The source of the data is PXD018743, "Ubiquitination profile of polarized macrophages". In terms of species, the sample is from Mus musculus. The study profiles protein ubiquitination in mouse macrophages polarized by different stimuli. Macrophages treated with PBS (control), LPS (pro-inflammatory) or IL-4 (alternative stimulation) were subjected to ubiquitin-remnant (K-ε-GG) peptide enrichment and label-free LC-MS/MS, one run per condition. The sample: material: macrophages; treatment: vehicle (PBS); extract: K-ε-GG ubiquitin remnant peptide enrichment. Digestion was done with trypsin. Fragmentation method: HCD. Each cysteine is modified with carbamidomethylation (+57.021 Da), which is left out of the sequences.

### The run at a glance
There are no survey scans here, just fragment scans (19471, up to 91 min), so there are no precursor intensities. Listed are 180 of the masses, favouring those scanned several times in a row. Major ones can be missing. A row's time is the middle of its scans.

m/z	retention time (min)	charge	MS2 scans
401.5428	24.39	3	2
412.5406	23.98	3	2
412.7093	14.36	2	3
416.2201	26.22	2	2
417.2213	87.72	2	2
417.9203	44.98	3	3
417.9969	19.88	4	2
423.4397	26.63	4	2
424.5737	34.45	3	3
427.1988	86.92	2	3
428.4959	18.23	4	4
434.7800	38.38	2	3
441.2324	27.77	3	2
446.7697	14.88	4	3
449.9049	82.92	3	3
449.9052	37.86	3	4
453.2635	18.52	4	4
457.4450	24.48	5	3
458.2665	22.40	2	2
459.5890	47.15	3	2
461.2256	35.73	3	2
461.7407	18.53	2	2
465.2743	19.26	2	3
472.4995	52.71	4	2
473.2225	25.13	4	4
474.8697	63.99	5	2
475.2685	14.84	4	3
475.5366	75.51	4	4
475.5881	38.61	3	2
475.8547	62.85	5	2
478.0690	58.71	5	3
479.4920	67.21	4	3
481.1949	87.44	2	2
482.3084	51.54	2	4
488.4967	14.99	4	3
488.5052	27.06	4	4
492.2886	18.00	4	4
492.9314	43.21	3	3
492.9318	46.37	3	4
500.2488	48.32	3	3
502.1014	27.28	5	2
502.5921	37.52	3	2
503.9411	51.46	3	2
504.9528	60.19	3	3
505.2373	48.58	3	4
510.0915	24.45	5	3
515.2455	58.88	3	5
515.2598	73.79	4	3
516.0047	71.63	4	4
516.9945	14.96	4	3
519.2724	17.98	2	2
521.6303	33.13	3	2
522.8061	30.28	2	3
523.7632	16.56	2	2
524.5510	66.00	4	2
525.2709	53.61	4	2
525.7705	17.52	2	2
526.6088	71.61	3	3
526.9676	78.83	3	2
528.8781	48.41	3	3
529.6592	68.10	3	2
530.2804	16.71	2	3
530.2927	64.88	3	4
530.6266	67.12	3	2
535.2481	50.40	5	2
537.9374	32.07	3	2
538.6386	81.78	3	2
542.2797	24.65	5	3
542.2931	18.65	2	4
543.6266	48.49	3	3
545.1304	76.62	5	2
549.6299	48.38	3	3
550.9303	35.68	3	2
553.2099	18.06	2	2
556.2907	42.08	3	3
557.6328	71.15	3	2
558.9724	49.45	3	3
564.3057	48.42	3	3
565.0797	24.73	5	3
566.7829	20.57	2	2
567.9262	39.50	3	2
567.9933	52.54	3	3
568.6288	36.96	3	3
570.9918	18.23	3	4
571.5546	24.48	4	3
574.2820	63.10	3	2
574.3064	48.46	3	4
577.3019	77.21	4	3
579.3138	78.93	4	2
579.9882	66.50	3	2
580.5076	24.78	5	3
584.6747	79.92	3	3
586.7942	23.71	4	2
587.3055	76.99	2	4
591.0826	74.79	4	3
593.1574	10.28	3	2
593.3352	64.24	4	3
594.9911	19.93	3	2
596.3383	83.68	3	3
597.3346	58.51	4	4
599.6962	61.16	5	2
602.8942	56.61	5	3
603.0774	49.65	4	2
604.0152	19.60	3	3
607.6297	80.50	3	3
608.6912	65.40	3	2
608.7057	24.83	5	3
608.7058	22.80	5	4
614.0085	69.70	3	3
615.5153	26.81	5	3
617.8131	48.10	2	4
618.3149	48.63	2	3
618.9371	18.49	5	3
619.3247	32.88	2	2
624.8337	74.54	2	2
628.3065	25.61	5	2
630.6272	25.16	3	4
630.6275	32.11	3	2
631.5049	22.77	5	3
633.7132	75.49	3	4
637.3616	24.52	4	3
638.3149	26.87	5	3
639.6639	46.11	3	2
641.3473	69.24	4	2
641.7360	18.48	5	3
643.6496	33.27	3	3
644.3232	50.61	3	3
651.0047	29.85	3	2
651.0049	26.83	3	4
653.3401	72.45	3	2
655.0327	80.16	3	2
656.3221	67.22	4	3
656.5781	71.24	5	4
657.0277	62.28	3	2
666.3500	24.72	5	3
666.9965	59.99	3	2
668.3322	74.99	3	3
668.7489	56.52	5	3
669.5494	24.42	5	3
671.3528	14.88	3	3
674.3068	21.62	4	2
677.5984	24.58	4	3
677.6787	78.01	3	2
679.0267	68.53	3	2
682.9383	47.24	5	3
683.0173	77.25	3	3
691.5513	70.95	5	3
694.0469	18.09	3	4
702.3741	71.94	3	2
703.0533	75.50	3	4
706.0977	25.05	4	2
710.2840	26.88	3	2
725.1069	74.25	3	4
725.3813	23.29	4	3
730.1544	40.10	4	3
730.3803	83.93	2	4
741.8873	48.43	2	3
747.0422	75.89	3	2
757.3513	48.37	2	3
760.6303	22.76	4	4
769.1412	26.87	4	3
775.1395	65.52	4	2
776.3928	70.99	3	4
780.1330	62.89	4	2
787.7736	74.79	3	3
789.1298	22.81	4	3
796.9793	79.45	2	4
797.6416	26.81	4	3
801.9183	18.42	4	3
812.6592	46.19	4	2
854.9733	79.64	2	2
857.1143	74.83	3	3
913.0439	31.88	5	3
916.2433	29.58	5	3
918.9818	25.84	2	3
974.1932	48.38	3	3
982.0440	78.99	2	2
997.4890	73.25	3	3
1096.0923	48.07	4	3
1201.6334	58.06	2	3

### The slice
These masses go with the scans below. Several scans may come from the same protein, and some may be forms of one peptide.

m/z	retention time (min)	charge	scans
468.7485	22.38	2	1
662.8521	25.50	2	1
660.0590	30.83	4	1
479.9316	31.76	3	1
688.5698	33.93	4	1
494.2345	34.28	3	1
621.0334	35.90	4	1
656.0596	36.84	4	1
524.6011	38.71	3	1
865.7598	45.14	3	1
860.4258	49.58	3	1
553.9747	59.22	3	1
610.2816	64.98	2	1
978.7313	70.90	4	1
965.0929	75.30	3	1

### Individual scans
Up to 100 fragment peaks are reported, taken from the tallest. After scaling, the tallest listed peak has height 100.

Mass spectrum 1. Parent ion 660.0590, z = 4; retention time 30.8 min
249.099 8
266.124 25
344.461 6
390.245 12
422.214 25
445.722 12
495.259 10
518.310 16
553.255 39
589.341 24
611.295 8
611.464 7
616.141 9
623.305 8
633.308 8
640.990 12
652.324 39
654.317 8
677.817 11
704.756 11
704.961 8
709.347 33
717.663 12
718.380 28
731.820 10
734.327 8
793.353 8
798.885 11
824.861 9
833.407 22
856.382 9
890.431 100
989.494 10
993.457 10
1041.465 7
Peak annotations:
390.245  y3 +SKR
518.310  y4 +Q
589.341  y5 +A
718.380  y6 +E
833.407  y7 +D
890.431  y8 +G
445.722  y8(2+)
989.494  y9 +V
495.259  y9(2+)
677.817  y12(2+) +DSY
798.885  y13(2+) +K[GG]
993.457  y17(2+)
266.124  b2 +HQ
422.214  b4 +GV
553.255  b5 +M
652.324  b6 +V
709.347  b7 +G
856.382  b8 +M[Oxidation]
1041.465  b10 +GQ
824.861  b14(2+)
611.295  y11-18(2+)
249.099  b2-17
633.308  b11-18(2+)
734.327  b13-18(2+)
Matches:
  HQGVMVGM[Oxidation]GQK[GG]DSYVGDEAQSKR [0.99]
From: Actin, cytoplasmic 1 (Actb, P60710) (or a close relative)

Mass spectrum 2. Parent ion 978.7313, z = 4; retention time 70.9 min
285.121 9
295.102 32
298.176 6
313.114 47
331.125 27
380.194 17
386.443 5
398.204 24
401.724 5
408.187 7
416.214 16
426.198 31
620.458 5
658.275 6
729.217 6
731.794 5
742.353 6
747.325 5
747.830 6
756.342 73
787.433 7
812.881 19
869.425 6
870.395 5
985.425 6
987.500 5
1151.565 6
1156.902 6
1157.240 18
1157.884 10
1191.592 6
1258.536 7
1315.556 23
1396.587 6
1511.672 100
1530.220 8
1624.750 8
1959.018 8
Peak annotations:
742.353  y6
870.395  y8 +GA
985.425  y9 +D
1258.536  y12 +SAD
1315.556  y13 +G
658.275  y13(2+)
1511.672  y15 +PV
756.342  y15(2+)
1624.750  y16 +L
812.881  y16(2+)
869.425  y17(2+) +L
1156.902  y32(3+)
331.125  b4
1396.587  y14-18
747.325  y15-18(2+)
747.830  y15-17(2+)
313.114  b4-18
426.198  b5-18
298.176  int SIP
1157.240  y32(3+) M+1
Matches:
  EGGSIPVTLTFQEATGK[GG]NVMLLPVGSADDGAHSQNEK [0.90]
From: Cytosolic non-specific dipeptidase (Cndp2, Q9D1A2)

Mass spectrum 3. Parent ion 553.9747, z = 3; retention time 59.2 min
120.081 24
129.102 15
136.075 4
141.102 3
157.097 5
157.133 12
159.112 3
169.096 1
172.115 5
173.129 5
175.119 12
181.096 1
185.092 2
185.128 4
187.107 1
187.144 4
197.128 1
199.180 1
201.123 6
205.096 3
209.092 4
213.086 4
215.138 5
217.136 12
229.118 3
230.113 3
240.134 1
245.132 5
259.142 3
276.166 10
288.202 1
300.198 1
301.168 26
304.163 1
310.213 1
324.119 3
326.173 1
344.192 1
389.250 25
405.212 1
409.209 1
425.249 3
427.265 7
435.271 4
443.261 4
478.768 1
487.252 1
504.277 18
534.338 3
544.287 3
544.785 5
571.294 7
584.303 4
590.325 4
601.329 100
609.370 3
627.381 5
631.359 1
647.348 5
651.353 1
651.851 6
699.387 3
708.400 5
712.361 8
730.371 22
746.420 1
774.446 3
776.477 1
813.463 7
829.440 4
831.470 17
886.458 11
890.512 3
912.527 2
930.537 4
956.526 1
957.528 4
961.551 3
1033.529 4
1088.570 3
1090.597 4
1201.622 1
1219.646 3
Peak annotations:
175.119  y1 +R
276.166  y2 +T
389.250  y3 +L
504.277  y4 +D
601.329  y5 +P
301.168  y5(2+)
730.371  y6 +E
829.440  y7 +V
886.458  y8 +G
1033.529  y9 +F
185.128  b2 +AL
427.265  b3 +K[GG]
627.381  b5 +TV
774.446  b6 +F
831.470  b7 +G
930.537  b8 +V
259.142  y2-17
487.252  y4-17
584.303  y5-17
712.361  y6-18
609.370  b5-18
813.463  b7-18
912.527  b8-18
157.133  a2
129.102  int GV-28
157.097  int GV
173.129  int TV-28
185.092  int PD-28
187.144  int LT-28
197.128  int LT-18
201.123  int TV
205.096  int FG
213.086  int PD
215.138  int LT
229.118  int VE
304.163  int VFG
326.173  int VEP
344.192  int K[GG]T
405.212  int TVFG
425.249  int K[GG]TV-18
443.261  int K[GG]TV
590.325  int K[GG]TVF
120.081  Imm-F
Matches:
  ALK[GG]TVFGVEPDLTR [0.99]
From: Cytosolic non-specific dipeptidase (Cndp2, Q9D1A2)

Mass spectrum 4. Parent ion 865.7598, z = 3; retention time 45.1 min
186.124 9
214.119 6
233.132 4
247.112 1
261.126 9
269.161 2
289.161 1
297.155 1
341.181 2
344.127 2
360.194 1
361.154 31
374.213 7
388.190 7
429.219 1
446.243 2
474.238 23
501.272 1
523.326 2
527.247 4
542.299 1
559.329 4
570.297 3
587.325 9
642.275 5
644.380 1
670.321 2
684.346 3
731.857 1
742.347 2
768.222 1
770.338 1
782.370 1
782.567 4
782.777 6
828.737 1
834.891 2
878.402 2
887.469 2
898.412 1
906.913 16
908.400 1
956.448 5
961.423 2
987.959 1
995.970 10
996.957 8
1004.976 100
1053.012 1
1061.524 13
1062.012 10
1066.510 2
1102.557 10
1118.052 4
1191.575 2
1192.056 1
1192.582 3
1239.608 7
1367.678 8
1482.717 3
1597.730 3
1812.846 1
Peak annotations:
289.161  y2 +NR
644.380  y4 +K[GG]L
887.469  y6 +NE
1102.557  y8 +SQ
1239.608  y9 +H
1367.678  y11 +GA
684.346  y11(2+)
1482.717  y12 +D
1597.730  y13 +D
834.891  y14(2+) +A
878.402  y15(2+) +S
1812.846  y16 +G
906.913  y16(2+)
956.448  y17(2+) +V
1004.976  y18(2+) +P
1061.524  y19(2+) +L
1118.052  y20(2+) +L
1191.575  y21(2+) +M[Oxidation]
214.119  b2 +NV
361.154  b3 +M[Oxidation]
474.238  b4 +L
587.325  b5 +L
898.412  y16-17(2+)
995.970  y18-18(2+)
1053.012  y19-17(2+)
297.155  b3-64
344.127  b3-17
523.326  b5-64
570.297  b5-17
782.370  b16-17(2+)
186.124  a2
446.243  a4
559.329  a5
233.132  int M[Oxidation]L-28
247.112  int VM[Oxidation]
261.126  int M[Oxidation]L
341.181  int PVGS
360.194  int VM[Oxidation]L
374.213  int M[Oxidation]LL
527.247  int PVGSAD
Matches:
  NVM[Oxidation]LLPVGSADDGAHSQNEK[GG]LNR [0.99]
From: Cytosolic non-specific dipeptidase (Cndp2, Q9D1A2)

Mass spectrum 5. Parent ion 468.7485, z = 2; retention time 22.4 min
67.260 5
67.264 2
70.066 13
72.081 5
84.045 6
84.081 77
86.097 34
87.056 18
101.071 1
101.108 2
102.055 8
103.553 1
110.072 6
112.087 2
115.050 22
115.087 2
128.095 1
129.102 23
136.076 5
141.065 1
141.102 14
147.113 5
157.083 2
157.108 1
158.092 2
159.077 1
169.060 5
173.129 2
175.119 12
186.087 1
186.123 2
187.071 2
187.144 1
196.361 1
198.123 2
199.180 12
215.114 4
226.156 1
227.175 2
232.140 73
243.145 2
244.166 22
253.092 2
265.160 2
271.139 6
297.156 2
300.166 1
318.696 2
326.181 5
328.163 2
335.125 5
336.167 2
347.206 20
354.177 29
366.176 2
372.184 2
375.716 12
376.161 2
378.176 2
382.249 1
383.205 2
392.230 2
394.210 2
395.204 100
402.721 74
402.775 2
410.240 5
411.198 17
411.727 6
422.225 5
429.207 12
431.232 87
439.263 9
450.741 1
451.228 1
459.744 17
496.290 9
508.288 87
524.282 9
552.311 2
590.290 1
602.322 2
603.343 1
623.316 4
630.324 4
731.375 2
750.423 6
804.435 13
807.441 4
Peak annotations:
175.119  y1 +R
232.140  y2 +G
395.204  y3 +Y
508.288  y4 +L
750.423  y5 +K[GG]
375.716  y5(2+)
807.441  y6 +G
187.071  b2 +EG
429.207  b3 +K[GG]
157.108  y1-18
158.092  y1-17
215.114  y2-17
378.176  y3-17
169.060  b2-18
411.198  b3-18
524.282  b4-18
102.055  a1
159.077  a2
459.744  precursor-18(2+)
300.166  int GK[GG]
84.045  Imm-E-18
86.097  Imm-L/I
112.087  Imm-R-17
136.076  Imm-Y
Matches:
  EGK[GG]LYGR [0.99]
From: Cytosolic non-specific dipeptidase (Cndp2, Q9D1A2)

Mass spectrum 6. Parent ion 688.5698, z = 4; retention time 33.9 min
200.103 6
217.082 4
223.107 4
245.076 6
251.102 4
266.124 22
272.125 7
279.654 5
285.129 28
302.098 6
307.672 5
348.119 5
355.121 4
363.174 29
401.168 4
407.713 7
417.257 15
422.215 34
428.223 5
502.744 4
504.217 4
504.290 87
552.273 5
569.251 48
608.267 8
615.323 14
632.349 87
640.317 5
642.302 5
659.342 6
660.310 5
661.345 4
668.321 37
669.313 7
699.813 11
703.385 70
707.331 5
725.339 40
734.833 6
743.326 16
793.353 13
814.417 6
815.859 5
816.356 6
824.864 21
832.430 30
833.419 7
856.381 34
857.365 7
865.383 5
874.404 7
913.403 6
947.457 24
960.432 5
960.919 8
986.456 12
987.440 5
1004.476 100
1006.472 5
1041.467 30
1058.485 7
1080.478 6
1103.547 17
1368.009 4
Compared with scan 1, this peptide measures about 114.04 Da heavier. The peaks in common include that scan's b2, b4, b8, b10 and b14(2+). Shifted by that mass: scan 1's y3 to 504.290, y4 to 632.349, y5 to 703.385, y6 to 832.430, y7 to 947.457.
Peak annotations:
417.257  y2 +K[GG]R
504.290  y3 +S
632.349  y4 +Q
703.385  y5 +A
832.430  y6 +E
947.457  y7 +D
1004.476  y8 +G
502.744  y8(2+)
1103.547  y9 +V
552.273  y9(2+)
734.833  y12(2+) +DSY
266.124  b2 +HQ
422.215  b4 +GV
569.251  b5 +M[Oxidation]
285.129  b5(2+)
668.321  b6 +V
725.339  b7 +G
363.174  b7(2+)
856.381  b8 +M
913.403  b9 +G
1041.467  b10 +Q
642.302  b11(2+) +K[GG]
699.813  b12(2+) +D
743.326  b13(2+) +S
824.864  b14(2+) +Y
874.404  b15(2+) +V
960.432  b17(2+) +GD
615.323  y4-17
307.672  y4-18(2+)
814.417  y6-18
407.713  y6-18(2+)
986.456  y8-18
987.440  y8-17
661.345  b7-64
707.331  b7-18
815.859  b14-18(2+)
816.356  b14-17(2+)
865.383  b15-18(2+)
200.103  int AQ
217.082  int DE-28
223.107  int SY-28
245.076  int DE
251.102  int SY
272.125  int VGD
302.098  int GDE
401.168  int VGDE
428.223  int GQK[GG]
608.267  int K[GG]DSY
Matches:
  HQGVM[Oxidation]VGMGQK[GG]DSYVGDEAQSK[GG]R [0.85]
From: Actin, cytoplasmic 1 (Actb, P60710) (or a close relative)

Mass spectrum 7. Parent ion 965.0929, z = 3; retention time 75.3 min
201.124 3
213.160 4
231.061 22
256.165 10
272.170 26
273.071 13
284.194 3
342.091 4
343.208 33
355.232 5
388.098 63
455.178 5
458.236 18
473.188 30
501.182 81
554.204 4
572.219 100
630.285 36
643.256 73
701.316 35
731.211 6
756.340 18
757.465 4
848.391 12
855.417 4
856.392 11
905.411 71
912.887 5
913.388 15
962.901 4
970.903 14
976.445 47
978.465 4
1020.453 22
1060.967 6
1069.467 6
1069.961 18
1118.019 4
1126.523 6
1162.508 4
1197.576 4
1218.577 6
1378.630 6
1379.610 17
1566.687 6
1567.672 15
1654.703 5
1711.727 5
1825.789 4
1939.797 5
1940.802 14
Peak annotations:
272.170  y2 +PR
343.208  y3 +A
458.236  y4 +D
630.285  y6 +GD
701.316  y7 +A
848.391  y8 +F
905.411  y9 +G
976.445  y10 +A
1218.577  y11 +K[GG]
1378.630  y12 +C
1566.687  y14 +GM
912.887  y17(2+) +NGS
1939.797  y18 +D
1069.467  y20(2+) +VV
273.071  b2 +[Acetyl]-DD
388.098  b3 +D
501.182  b4 +I
572.219  b5 +A
643.256  b6 +A
756.340  b7 +L
855.417  b8 +V
1060.967  y20-17(2+)
554.204  b5-18
473.188  a4
213.160  int LV
231.061  int DD
256.165  int IAA
284.194  int ALV
355.232  int AALV
Matches:
  [Acetyl]-DDDIAALVVDNGSGMCK[GG]AGFAGDDAPR [0.99]
From: Actin, cytoplasmic 1 (Actb, P60710)

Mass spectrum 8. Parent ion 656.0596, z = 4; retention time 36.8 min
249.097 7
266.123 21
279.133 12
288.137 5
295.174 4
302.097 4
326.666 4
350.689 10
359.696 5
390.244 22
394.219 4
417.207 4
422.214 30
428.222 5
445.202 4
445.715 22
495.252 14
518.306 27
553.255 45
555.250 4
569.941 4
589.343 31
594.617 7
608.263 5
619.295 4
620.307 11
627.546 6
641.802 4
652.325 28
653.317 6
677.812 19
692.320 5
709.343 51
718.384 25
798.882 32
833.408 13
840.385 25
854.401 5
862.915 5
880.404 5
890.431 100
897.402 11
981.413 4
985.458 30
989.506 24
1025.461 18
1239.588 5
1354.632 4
Relative to scan 1, the neutral mass is about 16.00 Da lighter. The peaks in common include that scan's y6, y7, y8, y8(2+), y9, y9(2+), y12(2+) and y13(2+). Moved by the same mass, divided by the ion's charge: that scan's b8 to 840.385, b10 to 1025.461, y17(2+) to 985.458.
Peak annotations:
390.244  y3 +SKR
518.306  y4 +Q
589.343  y5 +A
295.174  y5(2+)
718.384  y6 +E
359.696  y6(2+)
833.408  y7 +D
417.207  y7(2+)
890.431  y8 +G
445.715  y8(2+)
989.506  y9 +V
495.252  y9(2+)
1239.588  y11 +SY
620.307  y11(2+)
1354.632  y12 +D
677.812  y12(2+)
798.882  y13(2+) +K[GG]
862.915  y14(2+) +Q
594.617  y15(3+) +G
985.458  y17(2+) +GM
266.123  b2 +HQ
422.214  b4 +GV
553.255  b5 +M
652.325  b6 +V
326.666  b6(2+)
709.343  b7 +G
840.385  b8 +M
897.402  b9 +G
1025.461  b10 +Q
350.689  y6-18(2+)
854.401  y14-17(2+)
249.097  b2-17
692.320  b7-17
394.219  a4
288.137  int GVM
302.097  int GDE
428.222  int GQK[GG]
445.202  int K[GG]DS
608.263  int K[GG]DSY
Matches:
  HQGVMVGMGQK[GG]DSYVGDEAQSKR [0.99]
From: Actin, cytoplasmic 1 (Actb, P60710) (or a close relative)

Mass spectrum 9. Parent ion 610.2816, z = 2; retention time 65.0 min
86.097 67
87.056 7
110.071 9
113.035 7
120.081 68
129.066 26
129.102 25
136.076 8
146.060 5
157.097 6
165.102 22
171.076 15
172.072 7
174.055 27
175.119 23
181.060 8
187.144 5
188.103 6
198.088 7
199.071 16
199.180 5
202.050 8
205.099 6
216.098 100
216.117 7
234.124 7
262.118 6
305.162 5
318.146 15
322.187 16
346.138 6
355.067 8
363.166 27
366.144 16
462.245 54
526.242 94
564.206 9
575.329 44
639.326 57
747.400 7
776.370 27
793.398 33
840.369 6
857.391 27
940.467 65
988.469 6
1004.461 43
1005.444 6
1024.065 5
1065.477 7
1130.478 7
Peak annotations:
1004.461  y8
216.098  b2 +SQ
363.166  b3 +F
857.391  b7
129.102  y1-18
840.369  y7-17
198.088  b2-18
199.071  b2-17
346.138  b3-17
188.103  a2
86.097  Imm-L/I
110.071  Imm-H
120.081  Imm-F
Matches:
  SQFLDHEDTK [0.30]
From: Ankyrin repeat domain-containing protein 11 (Ankrd11, E9Q4F7), if the peptide is right

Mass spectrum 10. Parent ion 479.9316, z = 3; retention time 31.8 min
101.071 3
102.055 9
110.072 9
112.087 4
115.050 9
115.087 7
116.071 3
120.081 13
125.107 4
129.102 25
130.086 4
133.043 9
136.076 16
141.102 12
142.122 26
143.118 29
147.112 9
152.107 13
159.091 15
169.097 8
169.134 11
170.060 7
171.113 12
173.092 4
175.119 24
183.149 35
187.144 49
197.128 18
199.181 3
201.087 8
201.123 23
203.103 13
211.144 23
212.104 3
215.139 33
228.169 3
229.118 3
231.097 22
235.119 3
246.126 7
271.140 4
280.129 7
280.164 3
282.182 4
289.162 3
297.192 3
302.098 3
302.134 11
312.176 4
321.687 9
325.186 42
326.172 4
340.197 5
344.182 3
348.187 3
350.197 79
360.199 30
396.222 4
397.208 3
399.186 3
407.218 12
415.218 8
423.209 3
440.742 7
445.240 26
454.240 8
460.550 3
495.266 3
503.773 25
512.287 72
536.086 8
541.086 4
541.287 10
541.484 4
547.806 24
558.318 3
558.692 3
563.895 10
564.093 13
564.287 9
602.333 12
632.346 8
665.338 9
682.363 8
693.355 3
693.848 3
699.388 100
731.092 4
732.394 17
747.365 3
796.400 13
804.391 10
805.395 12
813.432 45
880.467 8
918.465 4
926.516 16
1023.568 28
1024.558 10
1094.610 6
Peak annotations:
175.119  y1 +R
289.162  y2 +N
360.199  y3 +A
602.333  y4 +K[GG]
699.388  y5 +P
350.197  y5(2+)
813.432  y6 +N
407.218  y6(2+)
926.516  y7 +L
1023.568  y8 +P
512.287  y8(2+)
1094.610  y9 +A
547.806  y9(2+)
215.139  b2 +LT
344.182  b3 +E
415.218  b4 +A
682.363  y5-17
796.400  y6-17
503.773  y8-17(2+)
197.128  b2-18
326.172  b3-18
397.208  b4-18
187.144  a2
141.102  int AP-28
169.097  int AP
173.092  int EA-28
183.149  int PL-28
201.087  int EA
203.103  int TE-28
211.144  int PL
212.104  int NP
231.097  int TE
282.182  int APL
302.134  int TEA
325.186  int PLN
340.197  int PK[GG]
396.222  int APLN
399.186  int TEAP
454.240  int NPK[GG]
102.055  Imm-E
112.087  Imm-R-17
Matches:
  LTEAPLNPK[GG]ANR [0.99]
From: Actin, cytoplasmic 1 (Actb, P60710) (or a close relative)

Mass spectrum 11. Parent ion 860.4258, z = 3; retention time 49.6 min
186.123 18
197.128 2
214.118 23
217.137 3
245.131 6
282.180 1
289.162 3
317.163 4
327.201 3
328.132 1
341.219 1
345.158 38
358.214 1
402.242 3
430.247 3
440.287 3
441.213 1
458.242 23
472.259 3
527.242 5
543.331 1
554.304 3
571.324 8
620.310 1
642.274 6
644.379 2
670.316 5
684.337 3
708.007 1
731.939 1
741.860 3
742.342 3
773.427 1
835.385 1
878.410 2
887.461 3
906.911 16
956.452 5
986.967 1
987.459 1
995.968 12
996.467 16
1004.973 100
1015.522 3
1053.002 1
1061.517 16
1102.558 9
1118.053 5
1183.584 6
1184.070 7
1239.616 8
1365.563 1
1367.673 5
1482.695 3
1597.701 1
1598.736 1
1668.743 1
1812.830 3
Relative to scan 4, this peptide measures about 16.00 Da lighter. Shared peaks include that scan's y13, y15(2+), y16, y16(2+), y17(2+), y18(2+), y19(2+) and y20(2+). Moved by the same mass, divided by the ion's charge: that scan's b3 to 345.158, b4 to 458.242, b5 to 571.324, y21(2+) to 1183.584.
Peak annotations:
289.162  y2 +NR
402.242  y3 +L
644.379  y4 +K[GG]
773.427  y5 +E
887.461  y6 +N
1015.522  y7 +Q
1102.558  y8 +S
1239.616  y9 +H
620.310  y9(2+)
1367.673  y11 +GA
684.337  y11(2+)
1482.695  y12 +D
741.860  y12(2+)
1597.701  y13 +D
1668.743  y14 +A
878.410  y15(2+) +S
1812.830  y16 +G
906.911  y16(2+)
956.452  y17(2+) +V
1004.973  y18(2+) +P
1061.517  y19(2+) +L
1118.053  y20(2+) +L
1183.584  y21(2+) +M
214.118  b2 +NV
345.158  b3 +M
458.242  b4 +L
571.324  b5 +L
995.968  y18-18(2+)
996.467  y18-17(2+)
1053.002  y19-17(2+)
328.132  b3-17
441.213  b4-17
554.304  b5-17
186.123  a2
317.163  a3
430.247  a4
543.331  a5
197.128  int PV
217.137  int ML-28
245.131  int ML
358.214  int MLL
527.242  int PVGSAD
Matches:
  NVMLLPVGSADDGAHSQNEK[GG]LNR [0.99]
From: Cytosolic non-specific dipeptidase (Cndp2, Q9D1A2)

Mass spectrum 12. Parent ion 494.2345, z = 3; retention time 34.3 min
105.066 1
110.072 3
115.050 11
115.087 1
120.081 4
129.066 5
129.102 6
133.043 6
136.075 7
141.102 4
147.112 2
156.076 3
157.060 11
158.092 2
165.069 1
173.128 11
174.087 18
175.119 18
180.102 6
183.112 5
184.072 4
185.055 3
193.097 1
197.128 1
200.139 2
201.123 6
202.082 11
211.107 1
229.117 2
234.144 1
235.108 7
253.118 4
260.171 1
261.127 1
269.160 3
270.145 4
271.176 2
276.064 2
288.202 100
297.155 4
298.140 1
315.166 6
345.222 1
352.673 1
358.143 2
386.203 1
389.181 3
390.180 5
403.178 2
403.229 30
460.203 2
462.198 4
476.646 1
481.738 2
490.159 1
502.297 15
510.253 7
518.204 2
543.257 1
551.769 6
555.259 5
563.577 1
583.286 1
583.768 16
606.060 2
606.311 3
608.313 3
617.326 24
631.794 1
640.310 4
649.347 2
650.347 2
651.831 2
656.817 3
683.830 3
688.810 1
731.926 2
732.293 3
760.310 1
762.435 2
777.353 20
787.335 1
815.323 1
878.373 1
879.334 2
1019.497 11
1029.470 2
Peak annotations:
175.119  y1 +R
288.202  y2 +I
403.229  y3 +D
502.297  y4 +V
617.326  y5 +D
777.353  y6 +C
389.181  y6(2+)
1019.497  y7 +K[GG]
510.253  y7(2+)
583.768  y8(2+) +M[Oxidation]
640.310  y9(2+) +I
683.830  y10(2+) +S
202.082  b2 +NS
315.166  b3 +I
462.198  b4 +M[Oxidation]
352.673  b5(2+) +K[GG]
158.092  y1-17
271.176  y2-17
386.203  y3-17
551.769  y8-64(2+)
608.313  y9-64(2+)
631.794  y9-17(2+)
651.831  y10-64(2+)
184.072  b2-18
185.055  b2-17
297.155  b3-18
298.140  b3-17
174.087  a2
173.128  int SI-28
183.112  int SI-18
201.123  int SI
229.117  int DI
261.127  int IM[Oxidation]
276.064  int CD
390.180  int M[Oxidation]K[GG]
403.178  int K[GG]C
490.159  int CDVD
518.204  int K[GG]CD
133.043  Imm-C(cam)
Matches:
  NSIM[Oxidation]K[GG]CDVDIR [0.99]
From: Actin, cytoplasmic 1 (Actb, P60710) (or a close relative)

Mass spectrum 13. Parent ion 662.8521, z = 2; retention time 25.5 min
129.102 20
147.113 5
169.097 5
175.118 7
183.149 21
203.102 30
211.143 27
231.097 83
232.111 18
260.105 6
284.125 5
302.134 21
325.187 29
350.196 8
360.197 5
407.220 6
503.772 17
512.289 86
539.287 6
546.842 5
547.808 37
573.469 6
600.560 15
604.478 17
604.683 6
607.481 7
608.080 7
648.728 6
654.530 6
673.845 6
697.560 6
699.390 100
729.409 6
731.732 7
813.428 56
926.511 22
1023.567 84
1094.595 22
Compared with scan 10, this peptide measures about 113.08 Da lighter. The peaks in common include that scan's y5(2+), y6, y6(2+), y7, y8, y8(2+), y9 and y9(2+). Moved by the same mass: scan 10's b3 to 231.097 (b2 here), b4 to 302.134 (b3 here).
Peak annotations:
175.118  y1 +R
360.197  y3 +AN
699.390  y5 +PK[GG]
350.196  y5(2+)
813.428  y6 +N
407.220  y6(2+)
926.511  y7 +L
1023.567  y8 +P
512.289  y8(2+)
1094.595  y9 +A
547.808  y9(2+)
231.097  b2 +TE
302.134  b3 +A
503.772  y8-17(2+)
539.287  y9-17(2+)
284.125  b3-18
203.102  a2
169.097  int AP
183.149  int PL-28
211.143  int PL
325.187  int PLN
Matches:
  TEAPLNPK[GG]ANR [0.99]
From: Actin, cytoplasmic 1 (Actb, P60710) (or a close relative)

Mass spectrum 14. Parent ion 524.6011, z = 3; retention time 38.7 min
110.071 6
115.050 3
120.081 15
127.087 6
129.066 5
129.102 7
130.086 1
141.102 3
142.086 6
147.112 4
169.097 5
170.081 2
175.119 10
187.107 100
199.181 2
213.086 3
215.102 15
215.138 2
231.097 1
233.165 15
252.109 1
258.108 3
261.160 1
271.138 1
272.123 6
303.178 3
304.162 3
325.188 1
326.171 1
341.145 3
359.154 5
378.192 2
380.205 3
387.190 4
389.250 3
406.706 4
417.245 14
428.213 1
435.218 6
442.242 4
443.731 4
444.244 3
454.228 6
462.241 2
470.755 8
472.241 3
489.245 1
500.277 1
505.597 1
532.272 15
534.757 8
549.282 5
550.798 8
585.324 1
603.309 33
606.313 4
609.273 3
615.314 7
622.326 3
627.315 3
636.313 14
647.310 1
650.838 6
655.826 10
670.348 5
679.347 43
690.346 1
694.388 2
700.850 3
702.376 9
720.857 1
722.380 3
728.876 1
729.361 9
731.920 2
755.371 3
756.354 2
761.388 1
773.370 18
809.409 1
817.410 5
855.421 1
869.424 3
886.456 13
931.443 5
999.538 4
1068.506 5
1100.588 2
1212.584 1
Peak annotations:
147.112  y1 +K
389.250  y2 +K[GG]
549.282  y3 +C
636.313  y4 +S
773.370  y5 +H
387.190  y5(2+)
886.456  y6 +L
443.731  y6(2+)
999.538  y7 +L
500.277  y7(2+)
1100.588  y8 +T
550.798  y8(2+)
615.314  y9(2+) +E
650.838  y10(2+) +A
679.347  y11(2+) +G
728.876  y12(2+) +V
215.102  b2 +DV
272.123  b3 +G
129.102  y1-18
130.086  y1-17
756.354  y5-17
869.424  y6-17
435.218  y6-17(2+)
606.313  y9-18(2+)
670.348  y11-18(2+)
187.107  a2
129.066  int GA
213.086  int ET-18
215.138  int TL
231.097  int ET
258.108  int GAE
359.154  int GAET
110.071  Imm-H
Matches:
  DVGAETLLHSCK[GG]K [0.99]
From: Cytosolic non-specific dipeptidase (Cndp2, Q9D1A2)

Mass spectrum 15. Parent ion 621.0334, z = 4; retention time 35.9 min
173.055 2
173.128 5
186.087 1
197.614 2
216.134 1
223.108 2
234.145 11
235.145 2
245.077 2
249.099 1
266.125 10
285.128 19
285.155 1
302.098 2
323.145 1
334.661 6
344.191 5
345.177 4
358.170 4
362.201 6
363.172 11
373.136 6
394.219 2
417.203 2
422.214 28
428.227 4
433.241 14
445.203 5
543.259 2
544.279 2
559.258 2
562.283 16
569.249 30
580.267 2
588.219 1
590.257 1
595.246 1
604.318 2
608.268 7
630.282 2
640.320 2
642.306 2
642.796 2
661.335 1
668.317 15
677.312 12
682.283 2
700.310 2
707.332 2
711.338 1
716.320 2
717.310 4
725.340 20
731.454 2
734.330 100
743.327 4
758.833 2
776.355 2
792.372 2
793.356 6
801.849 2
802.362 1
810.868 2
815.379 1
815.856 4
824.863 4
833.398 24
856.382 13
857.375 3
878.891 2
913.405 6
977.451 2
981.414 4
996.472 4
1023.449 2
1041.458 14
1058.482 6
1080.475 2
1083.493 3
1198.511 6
Compared with scan 1, this peptide measures about 156.10 Da lighter. Recurring here: that scan's b2, b4, b8, b10 and b14(2+). Shifted by that mass: scan 1's y3 to 234.145 (y2 here), y4 to 362.201 (y3 here), y5 to 433.241 (y4 here), y6 to 562.283 (y5 here), y7 to 677.312 (y6 here).
Peak annotations:
234.145  y2 +SK
362.201  y3 +Q
433.241  y4 +A
562.283  y5 +E
677.312  y6 +D
734.330  y7 +G
833.398  y8 +V
417.203  y8(2+)
1083.493  y10 +SY
1198.511  y11 +D
878.891  y15(2+)
266.125  b2 +HQ
323.145  b3 +G
422.214  b4 +V
569.249  b5 +M[Oxidation]
285.128  b5(2+)
668.317  b6 +V
334.661  b6(2+)
725.340  b7 +G
363.172  b7(2+)
856.382  b8 +M
913.405  b9 +G
1041.458  b10 +Q
642.306  b11(2+) +K[GG]
743.327  b13(2+) +DS
824.863  b14(2+) +Y
216.134  y2-18
344.191  y3-18
345.177  y3-17
716.320  y7-18
717.310  y7-17
815.379  y8-18
776.355  y13-17(2+)
249.099  b2-17
604.318  b6-64
707.332  b7-18
1023.449  b10-18
815.856  b14-18(2+)
394.219  a4
640.320  a6
173.055  int GD
186.087  int QG
245.077  int DE
285.155  int QGV
302.098  int GDE
358.170  int K[GG]D
373.136  int GDEA
428.227  int GQK[GG]
445.203  int K[GG]DS
608.268  int K[GG]DSY
235.145  y2 M+1
Matches:
  HQGVM[Oxidation]VGMGQK[GG]DSYVGDEAQSK [0.99]
From: Actin, cytoplasmic 1 (Actb, P60710) (or a close relative)

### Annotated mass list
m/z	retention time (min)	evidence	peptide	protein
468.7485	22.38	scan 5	EGK[GG]LYGR	Cndp2
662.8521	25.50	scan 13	TEAPLNPK[GG]ANR	Actb (or a close relative)
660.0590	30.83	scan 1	HQGVMVGM[Oxidation]GQK[GG]DSYVGDEAQSKR	Actb (or a close relative)
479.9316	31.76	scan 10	LTEAPLNPK[GG]ANR	Actb (or a close relative)
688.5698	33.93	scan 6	HQGVM[Oxidation]VGMGQK[GG]DSYVGDEAQSK[GG]R	Actb (or a close relative)
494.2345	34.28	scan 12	NSIM[Oxidation]K[GG]CDVDIR	Actb (or a close relative)
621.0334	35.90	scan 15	HQGVM[Oxidation]VGMGQK[GG]DSYVGDEAQSK	Actb (or a close relative)
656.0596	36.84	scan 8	HQGVMVGMGQK[GG]DSYVGDEAQSKR	Actb (or a close relative)
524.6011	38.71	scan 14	DVGAETLLHSCK[GG]K	Cndp2
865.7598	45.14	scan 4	NVM[Oxidation]LLPVGSADDGAHSQNEK[GG]LNR	Cndp2
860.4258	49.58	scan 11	NVMLLPVGSADDGAHSQNEK[GG]LNR	Cndp2
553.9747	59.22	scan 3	ALK[GG]TVFGVEPDLTR	Cndp2
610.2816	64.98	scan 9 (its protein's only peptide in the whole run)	SQFLDHEDTK (only a guess)	Ankrd11, if the peptide is right (rests on one peptide)
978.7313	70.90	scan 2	EGGSIPVTLTFQEATGK[GG]NVMLLPVGSADDGAHSQNEK	Cndp2
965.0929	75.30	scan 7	[Acetyl]-DDDIAALVVDNGSGMCK[GG]AGFAGDDAPR	Actb

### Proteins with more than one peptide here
- Scans 1, 6, 7, 8, 10, 12, 13 and 15: 6 peptides of Actin, cytoplasmic 1 (Actb, P60710). These scans cover residues 2-28, 40-62, 105-116 and 280-290 of its 375 residues. 5 of the peptides could also come from a close relative.
- Scans 2, 3, 4, 5, 11 and 14: 5 peptides of Cytosolic non-specific dipeptidase (Cndp2, Q9D1A2). These scans cover residues 122-128, 290-302 and 400-453 of its 475 residues.